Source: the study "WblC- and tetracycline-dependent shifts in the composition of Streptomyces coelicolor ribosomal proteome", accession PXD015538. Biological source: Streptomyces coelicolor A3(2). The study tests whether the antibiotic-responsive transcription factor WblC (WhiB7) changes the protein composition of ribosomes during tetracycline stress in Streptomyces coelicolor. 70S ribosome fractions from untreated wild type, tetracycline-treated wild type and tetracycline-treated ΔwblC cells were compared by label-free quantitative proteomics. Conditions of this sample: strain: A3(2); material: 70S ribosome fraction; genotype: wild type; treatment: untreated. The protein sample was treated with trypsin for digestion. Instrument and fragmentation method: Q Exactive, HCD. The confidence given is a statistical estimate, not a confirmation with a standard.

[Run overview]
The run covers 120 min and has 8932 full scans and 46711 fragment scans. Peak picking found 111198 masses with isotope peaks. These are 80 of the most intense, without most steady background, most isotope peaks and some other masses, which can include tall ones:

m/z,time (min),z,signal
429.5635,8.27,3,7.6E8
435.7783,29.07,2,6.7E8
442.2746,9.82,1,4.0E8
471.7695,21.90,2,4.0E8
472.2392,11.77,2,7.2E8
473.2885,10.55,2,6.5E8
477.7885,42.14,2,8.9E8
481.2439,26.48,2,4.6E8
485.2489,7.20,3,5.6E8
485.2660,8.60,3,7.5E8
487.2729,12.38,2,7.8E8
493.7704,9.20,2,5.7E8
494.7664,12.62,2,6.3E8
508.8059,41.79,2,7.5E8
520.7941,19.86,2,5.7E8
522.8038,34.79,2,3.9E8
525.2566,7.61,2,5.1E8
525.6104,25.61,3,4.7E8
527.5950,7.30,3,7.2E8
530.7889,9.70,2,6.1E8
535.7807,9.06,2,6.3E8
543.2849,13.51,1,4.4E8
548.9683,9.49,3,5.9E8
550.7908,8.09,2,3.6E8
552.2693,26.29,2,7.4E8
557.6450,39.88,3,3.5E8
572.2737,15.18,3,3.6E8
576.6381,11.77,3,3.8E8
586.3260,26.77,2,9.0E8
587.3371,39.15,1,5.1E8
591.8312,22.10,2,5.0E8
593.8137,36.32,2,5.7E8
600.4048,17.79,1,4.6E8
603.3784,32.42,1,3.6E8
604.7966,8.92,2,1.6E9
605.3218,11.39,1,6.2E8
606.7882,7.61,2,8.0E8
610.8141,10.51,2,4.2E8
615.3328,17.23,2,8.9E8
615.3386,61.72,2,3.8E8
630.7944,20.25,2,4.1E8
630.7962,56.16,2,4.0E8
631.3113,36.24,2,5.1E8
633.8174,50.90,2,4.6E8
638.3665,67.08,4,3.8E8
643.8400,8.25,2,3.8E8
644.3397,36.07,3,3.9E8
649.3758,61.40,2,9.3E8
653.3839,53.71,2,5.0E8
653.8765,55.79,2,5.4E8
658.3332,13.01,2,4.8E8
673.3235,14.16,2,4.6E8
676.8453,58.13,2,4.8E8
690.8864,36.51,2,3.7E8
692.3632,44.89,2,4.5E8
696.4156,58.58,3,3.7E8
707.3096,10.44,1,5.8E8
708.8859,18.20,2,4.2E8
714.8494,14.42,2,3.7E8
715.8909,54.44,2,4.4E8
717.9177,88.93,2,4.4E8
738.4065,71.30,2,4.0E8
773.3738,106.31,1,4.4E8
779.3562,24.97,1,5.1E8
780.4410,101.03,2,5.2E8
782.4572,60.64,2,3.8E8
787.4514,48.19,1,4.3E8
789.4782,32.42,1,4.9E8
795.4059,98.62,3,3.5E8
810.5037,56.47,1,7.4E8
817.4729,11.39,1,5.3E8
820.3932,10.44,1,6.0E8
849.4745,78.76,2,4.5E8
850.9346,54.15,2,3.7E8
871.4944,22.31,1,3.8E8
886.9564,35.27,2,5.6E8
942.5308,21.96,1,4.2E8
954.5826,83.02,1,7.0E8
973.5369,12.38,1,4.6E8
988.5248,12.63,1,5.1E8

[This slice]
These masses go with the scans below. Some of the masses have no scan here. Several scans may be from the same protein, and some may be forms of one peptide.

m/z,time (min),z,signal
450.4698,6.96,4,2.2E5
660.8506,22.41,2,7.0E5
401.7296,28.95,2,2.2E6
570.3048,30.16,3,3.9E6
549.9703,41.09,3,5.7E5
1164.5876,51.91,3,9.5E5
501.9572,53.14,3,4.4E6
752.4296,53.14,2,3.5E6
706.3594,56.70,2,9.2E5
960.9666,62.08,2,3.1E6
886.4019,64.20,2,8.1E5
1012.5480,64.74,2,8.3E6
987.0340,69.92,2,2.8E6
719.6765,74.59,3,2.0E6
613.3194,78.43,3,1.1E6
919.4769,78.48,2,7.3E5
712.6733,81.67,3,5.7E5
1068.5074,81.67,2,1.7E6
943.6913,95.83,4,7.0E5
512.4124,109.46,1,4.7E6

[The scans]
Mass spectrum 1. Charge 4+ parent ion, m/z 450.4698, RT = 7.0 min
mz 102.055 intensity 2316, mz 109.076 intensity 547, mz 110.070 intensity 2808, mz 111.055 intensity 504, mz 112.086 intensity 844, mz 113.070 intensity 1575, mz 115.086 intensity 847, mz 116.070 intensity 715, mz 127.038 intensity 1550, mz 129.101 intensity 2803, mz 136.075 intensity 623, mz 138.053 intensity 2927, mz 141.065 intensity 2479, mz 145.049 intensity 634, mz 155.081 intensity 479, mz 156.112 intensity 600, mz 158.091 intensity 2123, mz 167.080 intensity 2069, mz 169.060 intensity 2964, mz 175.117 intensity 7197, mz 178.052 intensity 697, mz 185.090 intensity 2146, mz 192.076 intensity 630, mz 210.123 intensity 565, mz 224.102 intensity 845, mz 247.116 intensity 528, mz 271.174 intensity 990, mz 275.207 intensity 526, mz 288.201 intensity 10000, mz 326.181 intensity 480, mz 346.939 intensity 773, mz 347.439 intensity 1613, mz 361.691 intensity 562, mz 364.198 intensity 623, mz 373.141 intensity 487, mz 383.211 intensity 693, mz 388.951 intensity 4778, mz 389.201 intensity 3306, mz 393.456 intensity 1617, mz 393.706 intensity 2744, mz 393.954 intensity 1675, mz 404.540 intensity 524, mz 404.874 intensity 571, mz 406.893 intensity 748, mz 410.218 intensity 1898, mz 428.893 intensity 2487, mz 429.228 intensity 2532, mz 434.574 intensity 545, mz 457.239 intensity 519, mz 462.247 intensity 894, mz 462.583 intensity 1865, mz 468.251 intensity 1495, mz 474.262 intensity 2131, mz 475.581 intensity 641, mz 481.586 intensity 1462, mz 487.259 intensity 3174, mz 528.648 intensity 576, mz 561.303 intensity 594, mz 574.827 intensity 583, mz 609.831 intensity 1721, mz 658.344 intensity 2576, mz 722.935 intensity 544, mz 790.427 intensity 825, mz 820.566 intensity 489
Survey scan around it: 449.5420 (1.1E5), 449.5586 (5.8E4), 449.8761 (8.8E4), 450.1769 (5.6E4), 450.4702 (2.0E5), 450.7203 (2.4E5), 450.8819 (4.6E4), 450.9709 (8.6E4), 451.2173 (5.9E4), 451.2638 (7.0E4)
Hits: no reliable match

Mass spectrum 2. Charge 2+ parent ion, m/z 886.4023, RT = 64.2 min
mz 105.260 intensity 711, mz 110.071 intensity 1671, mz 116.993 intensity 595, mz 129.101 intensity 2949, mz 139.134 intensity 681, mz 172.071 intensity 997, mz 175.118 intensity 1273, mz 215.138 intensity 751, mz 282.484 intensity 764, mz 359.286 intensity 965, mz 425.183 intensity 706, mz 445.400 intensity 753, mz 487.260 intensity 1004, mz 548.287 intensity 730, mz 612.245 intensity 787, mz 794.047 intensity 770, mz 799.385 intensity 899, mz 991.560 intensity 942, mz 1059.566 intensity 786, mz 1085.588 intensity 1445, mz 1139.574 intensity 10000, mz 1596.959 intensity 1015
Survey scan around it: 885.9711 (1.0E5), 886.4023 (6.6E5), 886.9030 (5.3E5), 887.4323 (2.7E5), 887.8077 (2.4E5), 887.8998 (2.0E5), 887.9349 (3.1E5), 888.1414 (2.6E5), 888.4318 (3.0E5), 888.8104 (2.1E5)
Hits:
- NGGSMADPGSVSYLFNR	0.60
- none of these	0.40
Protein: Probable transcriptional regulatory protein SCO1521 (SCO1521, Q9L288), if the peptide is right
Assignments: b2 (172.071), y1 (175.118), y10 (1139.574)

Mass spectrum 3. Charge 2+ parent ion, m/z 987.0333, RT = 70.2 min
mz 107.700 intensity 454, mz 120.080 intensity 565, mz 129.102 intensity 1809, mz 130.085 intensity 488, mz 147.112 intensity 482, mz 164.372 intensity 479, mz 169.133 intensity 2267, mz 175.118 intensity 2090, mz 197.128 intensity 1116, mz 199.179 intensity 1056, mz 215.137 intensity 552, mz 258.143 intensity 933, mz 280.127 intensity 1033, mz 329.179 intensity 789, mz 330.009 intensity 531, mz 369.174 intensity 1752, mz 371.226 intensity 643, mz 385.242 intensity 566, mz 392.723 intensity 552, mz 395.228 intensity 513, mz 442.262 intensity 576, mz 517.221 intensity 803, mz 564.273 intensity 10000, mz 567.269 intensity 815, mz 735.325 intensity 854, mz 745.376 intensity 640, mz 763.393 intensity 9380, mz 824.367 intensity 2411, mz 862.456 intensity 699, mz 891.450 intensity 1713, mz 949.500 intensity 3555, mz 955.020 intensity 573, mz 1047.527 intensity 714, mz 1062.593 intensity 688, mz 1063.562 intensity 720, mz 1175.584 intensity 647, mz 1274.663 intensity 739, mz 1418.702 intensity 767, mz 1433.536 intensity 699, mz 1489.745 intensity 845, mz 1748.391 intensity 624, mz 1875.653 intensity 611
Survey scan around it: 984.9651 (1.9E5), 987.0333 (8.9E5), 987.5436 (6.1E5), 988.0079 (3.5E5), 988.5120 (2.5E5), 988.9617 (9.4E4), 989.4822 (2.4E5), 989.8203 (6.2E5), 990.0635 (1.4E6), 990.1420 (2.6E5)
Hits:
- IITGVAGSVQGVVLDPYER	0.95
Protein: Solute-binding lipoprotein (SCO6644, O86690)
Assignments: y1 (175.118), a2 (199.179), internal-TGV (258.143), internal-TGVA (329.179), internal-ITGV (371.226), b4 (385.242), y4 (564.273), y14(2+) (745.376), y7 (891.450), y9 (1047.527), y10 (1175.584), y11 (1274.663), y13 (1418.702), y14 (1489.745)

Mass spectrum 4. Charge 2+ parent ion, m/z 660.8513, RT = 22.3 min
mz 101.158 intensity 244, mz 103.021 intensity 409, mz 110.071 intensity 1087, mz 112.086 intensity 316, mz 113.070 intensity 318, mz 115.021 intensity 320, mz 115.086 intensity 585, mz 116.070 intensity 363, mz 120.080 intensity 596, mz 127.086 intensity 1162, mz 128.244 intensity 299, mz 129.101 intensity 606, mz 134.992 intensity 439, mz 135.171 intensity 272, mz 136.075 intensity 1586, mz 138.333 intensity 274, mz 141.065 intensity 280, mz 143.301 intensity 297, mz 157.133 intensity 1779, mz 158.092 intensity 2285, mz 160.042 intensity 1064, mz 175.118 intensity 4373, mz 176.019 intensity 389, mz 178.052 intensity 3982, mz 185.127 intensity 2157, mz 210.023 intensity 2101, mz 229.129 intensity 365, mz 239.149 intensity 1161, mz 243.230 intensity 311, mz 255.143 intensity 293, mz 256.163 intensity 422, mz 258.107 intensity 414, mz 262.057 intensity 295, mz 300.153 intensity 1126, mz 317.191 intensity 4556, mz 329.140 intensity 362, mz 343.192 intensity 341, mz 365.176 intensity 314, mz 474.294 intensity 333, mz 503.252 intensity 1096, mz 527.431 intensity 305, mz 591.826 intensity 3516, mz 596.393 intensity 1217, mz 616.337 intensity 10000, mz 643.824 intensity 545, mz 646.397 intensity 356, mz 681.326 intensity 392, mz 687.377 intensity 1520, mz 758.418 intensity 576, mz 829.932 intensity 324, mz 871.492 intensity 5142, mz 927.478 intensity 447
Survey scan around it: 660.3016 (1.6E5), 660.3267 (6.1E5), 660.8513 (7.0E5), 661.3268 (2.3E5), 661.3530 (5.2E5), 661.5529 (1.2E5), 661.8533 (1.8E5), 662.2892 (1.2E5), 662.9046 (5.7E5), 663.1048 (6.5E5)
Hits: none found

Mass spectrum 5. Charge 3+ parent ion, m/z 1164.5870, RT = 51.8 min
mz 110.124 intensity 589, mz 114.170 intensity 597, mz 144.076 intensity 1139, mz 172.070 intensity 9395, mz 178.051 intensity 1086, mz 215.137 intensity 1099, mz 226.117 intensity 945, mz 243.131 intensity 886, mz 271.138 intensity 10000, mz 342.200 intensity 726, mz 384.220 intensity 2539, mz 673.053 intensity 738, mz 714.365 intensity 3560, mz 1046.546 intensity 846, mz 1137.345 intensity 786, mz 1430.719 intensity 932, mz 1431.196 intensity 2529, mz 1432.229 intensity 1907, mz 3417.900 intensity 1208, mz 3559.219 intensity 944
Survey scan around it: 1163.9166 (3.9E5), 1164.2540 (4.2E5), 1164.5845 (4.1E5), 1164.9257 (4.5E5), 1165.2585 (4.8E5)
Hits: not identified

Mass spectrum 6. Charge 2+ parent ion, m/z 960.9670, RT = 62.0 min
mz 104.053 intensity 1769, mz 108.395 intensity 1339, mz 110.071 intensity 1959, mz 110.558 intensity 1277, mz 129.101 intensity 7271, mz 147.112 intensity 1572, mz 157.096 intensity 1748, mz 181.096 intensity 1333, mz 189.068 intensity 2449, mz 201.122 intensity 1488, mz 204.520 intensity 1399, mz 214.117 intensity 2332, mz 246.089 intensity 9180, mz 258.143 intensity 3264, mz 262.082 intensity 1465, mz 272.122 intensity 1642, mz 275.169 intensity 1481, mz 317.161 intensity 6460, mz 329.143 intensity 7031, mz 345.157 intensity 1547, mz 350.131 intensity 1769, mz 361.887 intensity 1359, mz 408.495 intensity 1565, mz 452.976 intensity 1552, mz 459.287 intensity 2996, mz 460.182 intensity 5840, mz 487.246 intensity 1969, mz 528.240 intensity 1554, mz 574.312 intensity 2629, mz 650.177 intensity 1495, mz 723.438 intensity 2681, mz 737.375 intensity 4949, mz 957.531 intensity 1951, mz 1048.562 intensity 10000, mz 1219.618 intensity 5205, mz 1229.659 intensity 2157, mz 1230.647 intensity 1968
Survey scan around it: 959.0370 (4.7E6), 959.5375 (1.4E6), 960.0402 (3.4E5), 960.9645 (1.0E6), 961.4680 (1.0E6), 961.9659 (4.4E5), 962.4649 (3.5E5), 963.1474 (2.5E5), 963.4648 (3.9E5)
Hits:
- MGGVDIEGNPTLYDAIQK	0.99
Protein: Probable transcriptional regulatory protein SCO1521 (SCO1521, Q9L288)
Assignments: imm. M (104.053), y1-H2O (129.101), y1 (147.112), internal-GV (157.096), b2 (189.068), internal-GGV (214.117), b3 (246.089), y2-NH3 (258.143), internal-GVD (272.122), y2 (275.169), a4 (317.161), internal-GGVD (329.143), b4 (345.157), internal-YDA (350.131), y4 (459.287), b5 (460.182), y5 (574.312), y6 (737.375), y9 (1048.562), y11 (1219.618)

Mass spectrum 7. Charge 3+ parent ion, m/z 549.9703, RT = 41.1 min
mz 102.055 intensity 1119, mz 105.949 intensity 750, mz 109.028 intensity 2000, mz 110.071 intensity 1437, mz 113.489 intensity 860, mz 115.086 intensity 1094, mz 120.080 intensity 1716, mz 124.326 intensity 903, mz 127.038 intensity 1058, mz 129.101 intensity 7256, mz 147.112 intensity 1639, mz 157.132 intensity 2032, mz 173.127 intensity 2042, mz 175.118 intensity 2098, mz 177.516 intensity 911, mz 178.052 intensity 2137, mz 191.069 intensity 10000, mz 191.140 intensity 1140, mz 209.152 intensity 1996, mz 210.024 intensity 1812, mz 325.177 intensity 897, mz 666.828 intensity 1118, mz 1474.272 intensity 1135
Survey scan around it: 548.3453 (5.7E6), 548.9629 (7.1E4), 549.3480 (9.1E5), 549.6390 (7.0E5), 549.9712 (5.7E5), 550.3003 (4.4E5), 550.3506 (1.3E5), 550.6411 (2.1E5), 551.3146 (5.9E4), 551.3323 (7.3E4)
Hits: no confident match

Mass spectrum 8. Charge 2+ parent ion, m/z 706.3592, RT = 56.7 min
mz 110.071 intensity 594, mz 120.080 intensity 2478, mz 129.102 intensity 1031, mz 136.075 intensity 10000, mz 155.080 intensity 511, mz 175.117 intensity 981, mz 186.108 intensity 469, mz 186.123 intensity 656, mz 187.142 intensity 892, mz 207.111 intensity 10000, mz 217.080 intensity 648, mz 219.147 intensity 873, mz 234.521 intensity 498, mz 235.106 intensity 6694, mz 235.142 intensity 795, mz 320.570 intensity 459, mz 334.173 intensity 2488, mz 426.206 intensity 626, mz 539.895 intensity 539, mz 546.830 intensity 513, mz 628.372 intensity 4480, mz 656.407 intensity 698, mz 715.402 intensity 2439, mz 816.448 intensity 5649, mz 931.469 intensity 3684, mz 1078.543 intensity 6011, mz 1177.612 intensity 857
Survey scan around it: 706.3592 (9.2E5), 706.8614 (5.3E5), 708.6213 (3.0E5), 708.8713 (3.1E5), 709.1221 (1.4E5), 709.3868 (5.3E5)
Hits:
- AYVFDTSPTALAR	0.99
Protein: Dehydrogenase (SCO6449, Q9ZBG4)
Assignments: imm. F (120.080), imm. Y (136.075), y1 (175.117), a2 (207.111), internal-DT (217.080), b2 (235.106), b3 (334.173), y6 (628.372), y7 (715.402), y8 (816.448), y9 (931.469), y10 (1078.543), y11 (1177.612)

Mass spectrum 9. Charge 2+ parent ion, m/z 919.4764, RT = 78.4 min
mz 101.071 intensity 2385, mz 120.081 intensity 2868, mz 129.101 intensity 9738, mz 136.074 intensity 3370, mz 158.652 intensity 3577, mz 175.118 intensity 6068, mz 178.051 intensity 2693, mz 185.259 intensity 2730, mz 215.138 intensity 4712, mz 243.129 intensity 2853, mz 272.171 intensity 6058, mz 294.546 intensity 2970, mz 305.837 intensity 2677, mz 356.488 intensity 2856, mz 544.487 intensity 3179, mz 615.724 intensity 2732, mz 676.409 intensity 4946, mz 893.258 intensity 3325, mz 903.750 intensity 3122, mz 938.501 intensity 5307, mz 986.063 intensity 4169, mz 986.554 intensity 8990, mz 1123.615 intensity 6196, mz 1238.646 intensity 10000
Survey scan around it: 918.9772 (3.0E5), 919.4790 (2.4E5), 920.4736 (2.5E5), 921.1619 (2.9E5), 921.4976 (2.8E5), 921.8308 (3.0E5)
Hits:
- LEGDALDGKFDAFVLAR isolated at M+1	0.90
Protein: Solute-binding lipoprotein (SCO6644, O86690)
Assignments: imm. F (120.081), y1 (175.118), a2 (215.138), b2 (243.129), y6 (676.409), y8 (938.501), y10 (1123.615), y11 (1238.646)

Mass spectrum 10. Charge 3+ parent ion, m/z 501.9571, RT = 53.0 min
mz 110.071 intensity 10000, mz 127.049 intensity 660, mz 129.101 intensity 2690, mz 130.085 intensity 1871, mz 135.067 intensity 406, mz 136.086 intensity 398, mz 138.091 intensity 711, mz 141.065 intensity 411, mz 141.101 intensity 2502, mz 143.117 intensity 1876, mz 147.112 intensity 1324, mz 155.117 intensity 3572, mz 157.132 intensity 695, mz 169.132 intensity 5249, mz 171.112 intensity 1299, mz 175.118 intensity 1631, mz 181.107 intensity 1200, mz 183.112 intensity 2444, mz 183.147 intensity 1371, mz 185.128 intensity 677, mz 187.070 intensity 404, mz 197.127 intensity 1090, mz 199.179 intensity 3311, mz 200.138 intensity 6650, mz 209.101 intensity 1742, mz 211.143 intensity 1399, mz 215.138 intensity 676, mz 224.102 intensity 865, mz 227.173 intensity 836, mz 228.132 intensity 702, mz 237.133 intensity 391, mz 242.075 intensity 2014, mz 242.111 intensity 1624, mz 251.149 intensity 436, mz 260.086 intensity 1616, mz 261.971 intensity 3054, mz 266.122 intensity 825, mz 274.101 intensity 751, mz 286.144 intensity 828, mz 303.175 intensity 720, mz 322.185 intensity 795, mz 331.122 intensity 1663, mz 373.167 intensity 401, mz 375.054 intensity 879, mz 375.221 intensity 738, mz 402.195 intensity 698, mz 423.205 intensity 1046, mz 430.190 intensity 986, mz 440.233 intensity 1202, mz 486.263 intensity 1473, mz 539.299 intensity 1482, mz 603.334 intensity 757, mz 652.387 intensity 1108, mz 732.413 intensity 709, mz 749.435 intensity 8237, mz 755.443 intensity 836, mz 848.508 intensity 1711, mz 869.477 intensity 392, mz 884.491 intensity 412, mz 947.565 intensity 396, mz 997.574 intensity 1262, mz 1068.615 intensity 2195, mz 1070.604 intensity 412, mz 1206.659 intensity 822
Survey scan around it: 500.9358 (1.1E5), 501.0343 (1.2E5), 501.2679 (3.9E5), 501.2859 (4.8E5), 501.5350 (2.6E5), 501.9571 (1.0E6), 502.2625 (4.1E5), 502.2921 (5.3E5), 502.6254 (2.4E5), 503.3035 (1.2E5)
Hits:
- ILGSDAVVPLVHQR	0.99
Protein: Solute-binding lipoprotein (SCO6644, O86690)
Assignments: imm. H (110.071), y1 (175.118), a2 (199.179), b2 (227.173), internal-GSD-H2O (242.075), internal-GSD (260.086), internal-SDA (274.101), y2-NH3 (286.144), y2 (303.175), internal-GSDA (331.122), internal-LGSD (373.167), y6(2+) (375.221), y3-NH3 (423.205), y3 (440.233), y4 (539.299), y5 (652.387), y6-NH3 (732.413), y6 (749.435), y7 (848.508), y8 (947.565)

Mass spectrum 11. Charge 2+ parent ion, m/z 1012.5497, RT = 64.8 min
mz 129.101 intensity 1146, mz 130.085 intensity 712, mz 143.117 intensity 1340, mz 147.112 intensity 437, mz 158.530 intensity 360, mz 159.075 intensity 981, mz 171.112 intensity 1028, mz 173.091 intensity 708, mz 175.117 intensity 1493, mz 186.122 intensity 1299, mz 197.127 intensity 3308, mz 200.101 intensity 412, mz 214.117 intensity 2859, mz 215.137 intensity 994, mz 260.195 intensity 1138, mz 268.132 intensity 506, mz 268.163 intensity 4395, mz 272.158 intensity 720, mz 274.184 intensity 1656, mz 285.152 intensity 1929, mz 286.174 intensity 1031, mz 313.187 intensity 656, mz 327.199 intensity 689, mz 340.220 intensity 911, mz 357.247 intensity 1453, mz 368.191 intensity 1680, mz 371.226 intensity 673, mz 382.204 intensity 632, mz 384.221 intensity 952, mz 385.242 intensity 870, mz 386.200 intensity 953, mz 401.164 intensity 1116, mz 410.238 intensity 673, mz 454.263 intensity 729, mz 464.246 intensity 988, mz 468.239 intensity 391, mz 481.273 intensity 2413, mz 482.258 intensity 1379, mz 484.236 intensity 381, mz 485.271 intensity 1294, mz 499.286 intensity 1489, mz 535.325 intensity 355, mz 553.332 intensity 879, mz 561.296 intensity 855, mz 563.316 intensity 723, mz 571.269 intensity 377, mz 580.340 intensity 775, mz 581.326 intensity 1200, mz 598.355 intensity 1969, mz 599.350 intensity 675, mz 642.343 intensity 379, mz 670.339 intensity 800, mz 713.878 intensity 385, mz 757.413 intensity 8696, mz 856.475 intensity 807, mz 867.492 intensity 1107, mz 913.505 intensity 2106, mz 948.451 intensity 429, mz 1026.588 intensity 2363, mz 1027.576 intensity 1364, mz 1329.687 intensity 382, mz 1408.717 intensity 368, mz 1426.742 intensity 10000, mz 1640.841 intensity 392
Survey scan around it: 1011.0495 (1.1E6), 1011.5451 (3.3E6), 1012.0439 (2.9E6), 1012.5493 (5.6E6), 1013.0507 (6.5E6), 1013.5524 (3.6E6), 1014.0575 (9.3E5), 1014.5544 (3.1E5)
Hits:
- LTAVNVPTSDLGVPVSAEVR	0.99
Protein: Secreted protein (SCO6224, O86589)
Assignments: internal-AV-CO (143.117), internal-SA (159.075), internal-AV (171.112), internal-TA (173.091), y1 (175.117), internal-VN-CO (186.122), b2-H2O (197.127), internal-VN (214.117), b2 (215.137), b3-H2O (268.163), internal-TAV (272.158), y2 (274.184), internal-AVN (285.152), b3 (286.174), internal-VNV (313.187), a4 (357.247), internal-AVNV (384.221), b4 (385.242), y3-NH3 (386.200), internal-PTSD (401.164), internal-VNVP (410.238), b5-H2O (481.273), b5-NH3 (482.258), internal-PVSAE (484.236), b5 (499.286), y5 (561.296), internal-PTSDLG (571.269), b6-H2O (580.340), b6-NH3 (581.326), b6 (598.355), y6-H2O (642.343), y14(2+) (713.878), y7 (757.413), y8 (856.475), y9 (913.505), y10 (1026.588), y13 (1329.687), y14-H2O (1408.717), y14 (1426.742)

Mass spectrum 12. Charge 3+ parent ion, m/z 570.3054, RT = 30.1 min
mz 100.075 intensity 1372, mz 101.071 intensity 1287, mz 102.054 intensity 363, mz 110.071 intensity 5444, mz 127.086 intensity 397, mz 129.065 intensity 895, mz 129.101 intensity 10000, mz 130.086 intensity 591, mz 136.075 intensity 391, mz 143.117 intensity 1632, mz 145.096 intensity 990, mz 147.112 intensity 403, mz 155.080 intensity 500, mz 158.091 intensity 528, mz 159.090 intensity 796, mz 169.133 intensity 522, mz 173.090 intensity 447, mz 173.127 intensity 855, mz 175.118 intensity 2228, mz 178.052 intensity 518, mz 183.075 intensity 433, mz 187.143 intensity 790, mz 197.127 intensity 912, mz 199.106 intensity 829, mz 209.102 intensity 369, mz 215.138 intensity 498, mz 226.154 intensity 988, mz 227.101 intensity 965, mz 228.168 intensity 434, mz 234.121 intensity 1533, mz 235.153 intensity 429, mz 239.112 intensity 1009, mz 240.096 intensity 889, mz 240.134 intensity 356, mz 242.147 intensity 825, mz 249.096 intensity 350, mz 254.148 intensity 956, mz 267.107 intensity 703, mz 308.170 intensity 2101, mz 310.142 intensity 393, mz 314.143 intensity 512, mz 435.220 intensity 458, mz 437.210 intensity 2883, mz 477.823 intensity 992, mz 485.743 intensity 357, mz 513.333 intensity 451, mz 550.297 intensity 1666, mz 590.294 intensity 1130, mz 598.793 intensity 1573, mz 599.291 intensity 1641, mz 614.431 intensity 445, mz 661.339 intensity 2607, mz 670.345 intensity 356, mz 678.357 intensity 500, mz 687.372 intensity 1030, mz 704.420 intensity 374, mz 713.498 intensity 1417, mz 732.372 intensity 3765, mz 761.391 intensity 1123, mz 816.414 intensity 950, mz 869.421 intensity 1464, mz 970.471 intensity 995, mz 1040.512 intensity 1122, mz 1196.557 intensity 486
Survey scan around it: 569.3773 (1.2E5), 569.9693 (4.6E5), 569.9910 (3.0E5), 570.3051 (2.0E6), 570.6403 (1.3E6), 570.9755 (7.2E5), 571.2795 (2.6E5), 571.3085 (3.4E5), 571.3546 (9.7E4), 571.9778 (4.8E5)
Hits:
- ATVKLPETHAAQTWR	0.99
Protein: Secreted protein (SCO6224, O86589)
Assignments: imm. Q (101.071), imm. E (102.054), imm. H (110.071), a2 (145.096), b2-H2O (155.080), y1-NH3 (158.091), imm. W (159.090), b2 (173.090), y1 (175.118), b3-H2O (254.148), y7(2+) (435.220), y8(2+) (485.743), b5 (513.333), y4 (590.294), y10(2+) (598.793), y10(2+) M+1 (599.291), y5 (661.339), y6 (732.372), y7 (869.421), y8 (970.471), y10 (1196.557)

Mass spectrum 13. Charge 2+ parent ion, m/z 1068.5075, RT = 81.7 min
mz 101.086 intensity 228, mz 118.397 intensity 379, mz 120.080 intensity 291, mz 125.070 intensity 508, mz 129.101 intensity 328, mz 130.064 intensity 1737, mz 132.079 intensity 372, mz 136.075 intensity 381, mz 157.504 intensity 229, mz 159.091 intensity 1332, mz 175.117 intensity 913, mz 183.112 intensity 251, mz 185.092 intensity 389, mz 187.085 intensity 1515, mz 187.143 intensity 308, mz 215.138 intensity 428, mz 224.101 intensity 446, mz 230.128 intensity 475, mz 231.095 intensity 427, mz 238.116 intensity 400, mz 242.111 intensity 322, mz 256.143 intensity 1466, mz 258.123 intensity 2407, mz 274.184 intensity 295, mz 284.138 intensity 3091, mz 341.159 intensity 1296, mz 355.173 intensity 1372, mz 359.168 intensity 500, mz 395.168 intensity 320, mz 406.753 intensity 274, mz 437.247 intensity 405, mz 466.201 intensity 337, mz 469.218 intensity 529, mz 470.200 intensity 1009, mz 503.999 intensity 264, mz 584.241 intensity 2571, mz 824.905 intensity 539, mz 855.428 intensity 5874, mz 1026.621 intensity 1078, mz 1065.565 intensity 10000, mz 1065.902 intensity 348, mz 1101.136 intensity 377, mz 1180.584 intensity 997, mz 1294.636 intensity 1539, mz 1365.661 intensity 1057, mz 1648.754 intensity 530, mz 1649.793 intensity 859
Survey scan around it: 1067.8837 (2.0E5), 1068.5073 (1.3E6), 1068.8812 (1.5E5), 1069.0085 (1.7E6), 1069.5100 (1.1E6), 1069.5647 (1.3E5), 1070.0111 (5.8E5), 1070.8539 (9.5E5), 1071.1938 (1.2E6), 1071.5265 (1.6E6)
Hits:
- AWTEPWANDPLPGTYYVR	0.99
Protein: Secreted protein (SCO6224, O86589)
Assignments: imm. Y (136.075), imm. W (159.091), y1 (175.117), a2 (230.128), internal-TE (231.095), internal-PW-CO (256.143), b2 (258.123), y2 (274.184), internal-PW (284.138), b3-H2O (341.159), internal-PWA (355.173), b3 (359.168), y3 (437.247), internal-PWAN (469.218), b4-H2O (470.200), internal-PWAND (584.241), y14(2+) (824.905), y7 (855.428), y9 (1065.565), y10 (1180.584), y11 (1294.636), y12 (1365.661)

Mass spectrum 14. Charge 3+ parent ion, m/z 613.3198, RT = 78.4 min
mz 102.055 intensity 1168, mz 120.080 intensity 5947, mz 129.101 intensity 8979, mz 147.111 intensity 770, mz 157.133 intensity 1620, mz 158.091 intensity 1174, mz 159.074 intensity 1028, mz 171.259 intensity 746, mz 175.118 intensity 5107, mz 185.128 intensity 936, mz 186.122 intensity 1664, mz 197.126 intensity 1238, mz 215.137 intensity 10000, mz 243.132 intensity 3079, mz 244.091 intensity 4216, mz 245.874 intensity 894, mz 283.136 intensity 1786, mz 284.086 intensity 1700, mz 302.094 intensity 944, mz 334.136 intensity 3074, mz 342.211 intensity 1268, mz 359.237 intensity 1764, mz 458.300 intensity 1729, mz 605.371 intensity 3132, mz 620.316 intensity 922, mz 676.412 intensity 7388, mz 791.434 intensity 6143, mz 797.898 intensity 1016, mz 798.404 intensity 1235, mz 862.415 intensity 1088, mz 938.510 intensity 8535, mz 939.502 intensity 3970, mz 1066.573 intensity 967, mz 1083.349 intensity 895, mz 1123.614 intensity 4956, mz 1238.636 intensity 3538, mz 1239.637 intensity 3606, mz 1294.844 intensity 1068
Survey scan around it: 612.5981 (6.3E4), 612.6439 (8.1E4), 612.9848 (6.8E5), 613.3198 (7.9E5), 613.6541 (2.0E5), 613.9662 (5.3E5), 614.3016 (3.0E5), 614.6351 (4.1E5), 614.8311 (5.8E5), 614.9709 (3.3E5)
Hits:
- LEGDALDGKFDAFVLAR isolated at M+1	0.99
Protein: Solute-binding lipoprotein (SCO6644, O86690)
Assignments: imm. E (102.055), imm. F (120.080), internal-AL-CO (157.133), y1-NH3 (158.091), y1 (175.118), internal-AL (185.128), internal-GK (186.122), a2 (215.137), b2 (243.132), internal-GDA (244.091), internal-EGD-H2O (284.086), internal-EGD (302.094), internal-FDA (334.136), y3-NH3 (342.211), y3 (359.237), y4 (458.300), y5 (605.371), y6 (676.412), y7 (791.434), y15(2+) (797.898), y15(2+) M+1 (798.404), y8 (938.510), y10 (1123.614), y11 (1238.636), y11 M+1 (1239.637)

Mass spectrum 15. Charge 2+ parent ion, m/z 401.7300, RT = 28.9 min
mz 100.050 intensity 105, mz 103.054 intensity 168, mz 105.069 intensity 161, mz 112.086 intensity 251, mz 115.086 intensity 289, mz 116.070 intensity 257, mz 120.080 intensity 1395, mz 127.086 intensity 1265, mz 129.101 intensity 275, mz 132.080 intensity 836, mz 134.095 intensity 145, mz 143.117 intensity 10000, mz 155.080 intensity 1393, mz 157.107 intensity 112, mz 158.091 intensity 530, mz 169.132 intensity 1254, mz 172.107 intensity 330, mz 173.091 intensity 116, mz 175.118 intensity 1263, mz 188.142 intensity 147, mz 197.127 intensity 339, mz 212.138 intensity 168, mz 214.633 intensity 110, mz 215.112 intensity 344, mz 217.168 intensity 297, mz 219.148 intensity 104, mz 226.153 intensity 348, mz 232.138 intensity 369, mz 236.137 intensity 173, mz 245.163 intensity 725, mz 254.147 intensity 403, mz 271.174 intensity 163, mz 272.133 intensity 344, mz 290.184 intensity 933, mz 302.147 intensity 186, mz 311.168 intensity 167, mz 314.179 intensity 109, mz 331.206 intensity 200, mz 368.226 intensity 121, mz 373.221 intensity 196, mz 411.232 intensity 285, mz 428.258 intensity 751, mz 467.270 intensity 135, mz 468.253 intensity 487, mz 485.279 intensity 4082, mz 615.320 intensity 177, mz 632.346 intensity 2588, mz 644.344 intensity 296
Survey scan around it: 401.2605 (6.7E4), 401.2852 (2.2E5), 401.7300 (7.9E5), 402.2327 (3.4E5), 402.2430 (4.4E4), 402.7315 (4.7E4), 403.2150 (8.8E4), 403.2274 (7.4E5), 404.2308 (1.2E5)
Hits: not identified

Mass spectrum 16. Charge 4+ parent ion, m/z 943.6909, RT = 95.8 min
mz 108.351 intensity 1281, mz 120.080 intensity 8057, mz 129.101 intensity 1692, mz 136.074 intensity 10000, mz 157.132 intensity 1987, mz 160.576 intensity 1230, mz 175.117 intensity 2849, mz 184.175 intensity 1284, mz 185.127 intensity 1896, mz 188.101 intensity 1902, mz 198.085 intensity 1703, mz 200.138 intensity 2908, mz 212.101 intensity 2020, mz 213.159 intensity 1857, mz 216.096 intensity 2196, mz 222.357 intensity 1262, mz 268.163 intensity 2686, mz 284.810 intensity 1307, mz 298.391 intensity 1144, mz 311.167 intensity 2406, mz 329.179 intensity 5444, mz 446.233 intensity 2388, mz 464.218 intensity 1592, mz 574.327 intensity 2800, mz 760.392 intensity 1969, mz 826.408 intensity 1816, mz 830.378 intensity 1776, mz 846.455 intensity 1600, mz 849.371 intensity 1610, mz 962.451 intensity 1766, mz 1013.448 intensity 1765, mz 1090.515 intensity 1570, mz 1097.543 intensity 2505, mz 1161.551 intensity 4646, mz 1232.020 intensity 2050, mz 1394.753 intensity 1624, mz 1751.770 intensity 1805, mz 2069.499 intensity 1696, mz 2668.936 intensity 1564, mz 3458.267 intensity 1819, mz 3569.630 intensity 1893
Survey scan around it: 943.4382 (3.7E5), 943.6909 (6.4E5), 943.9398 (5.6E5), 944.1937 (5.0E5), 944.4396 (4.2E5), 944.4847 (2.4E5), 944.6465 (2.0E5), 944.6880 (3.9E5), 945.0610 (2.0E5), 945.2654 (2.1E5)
Hits:
- NTLLDTGDPVAVLASDYTC[+57.0215]DGGFNIAQLC[+57.0215]DKGVDR isolated at M+1	0.85
- NTLLDTGDPVAVLASDYTC[+57.0215]DGGFN[+0.9840]IAQLC[+57.0215]DKGVDR	0.05
Protein: Solute-binding lipoprotein (SCO6644, O86690)
Assignments, taking the likeliest candidate: imm. F (120.080), imm. Y (136.074), internal-LA-CO (157.132), y1 (175.117), internal-LA (185.127), a2 (188.101), b2-H2O (198.085), internal-VL (213.159), b2 (216.096), internal-PVA (268.163), b3-H2O (311.167), b3 (329.179), y4 (446.233), y5 (574.327), b8 (830.378), y7 (849.371), y8 (962.451), y18(2+) (1013.448), y9 (1090.515), b11 (1097.543), y10 (1161.551)

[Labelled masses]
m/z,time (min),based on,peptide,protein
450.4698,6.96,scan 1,unknown,-
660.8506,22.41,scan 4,unknown,-
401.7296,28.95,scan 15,unknown,-
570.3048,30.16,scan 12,ATVKLPETHAAQTWR,Secreted protein (O86589)
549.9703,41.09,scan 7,unknown,-
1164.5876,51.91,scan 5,unknown,-
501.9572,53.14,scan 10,ILGSDAVVPLVHQR,Solute-binding lipoprotein (O86690)
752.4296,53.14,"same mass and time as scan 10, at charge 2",ILGSDAVVPLVHQR,Solute-binding lipoprotein (O86690)
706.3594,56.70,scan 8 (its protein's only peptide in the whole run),AYVFDTSPTALAR,Dehydrogenase (Q9ZBG4) (rests on one peptide)
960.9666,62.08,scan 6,MGGVDIEGNPTLYDAIQK,SCO1521
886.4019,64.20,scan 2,NGGSMADPGSVSYLFNR (uncertain),"SCO1521, if the peptide is right"
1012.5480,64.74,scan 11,LTAVNVPTSDLGVPVSAEVR,Secreted protein (O86589)
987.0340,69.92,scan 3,IITGVAGSVQGVVLDPYER,Solute-binding lipoprotein (O86690)
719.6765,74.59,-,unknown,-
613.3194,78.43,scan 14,LEGDALDGKFDAFVLAR isolated at M+1,Solute-binding lipoprotein (O86690)
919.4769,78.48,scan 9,LEGDALDGKFDAFVLAR isolated at M+1,Solute-binding lipoprotein (O86690)
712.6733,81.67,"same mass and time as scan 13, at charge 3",AWTEPWANDPLPGTYYVR,Secreted protein (O86589)
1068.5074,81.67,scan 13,AWTEPWANDPLPGTYYVR,Secreted protein (O86589)
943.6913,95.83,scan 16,NTLLDTGDPVAVLASDYTC[+57.0215]DGGFNIAQLC[+57.0215]DKGVDR isolated at M+1,Solute-binding lipoprotein (O86690)
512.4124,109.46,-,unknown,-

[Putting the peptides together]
- Scans 3, 9, 10, 14 and 16: 4 peptides of Solute-binding lipoprotein (SCO6644, O86690). These scans cover residues 386-437 and 462-494 of its 503 residues.
- Scans 11, 12 and 13: 3 peptides of Secreted protein (SCO6224, O86589). These scans cover residues 83-97 and 137-174 of its 271 residues.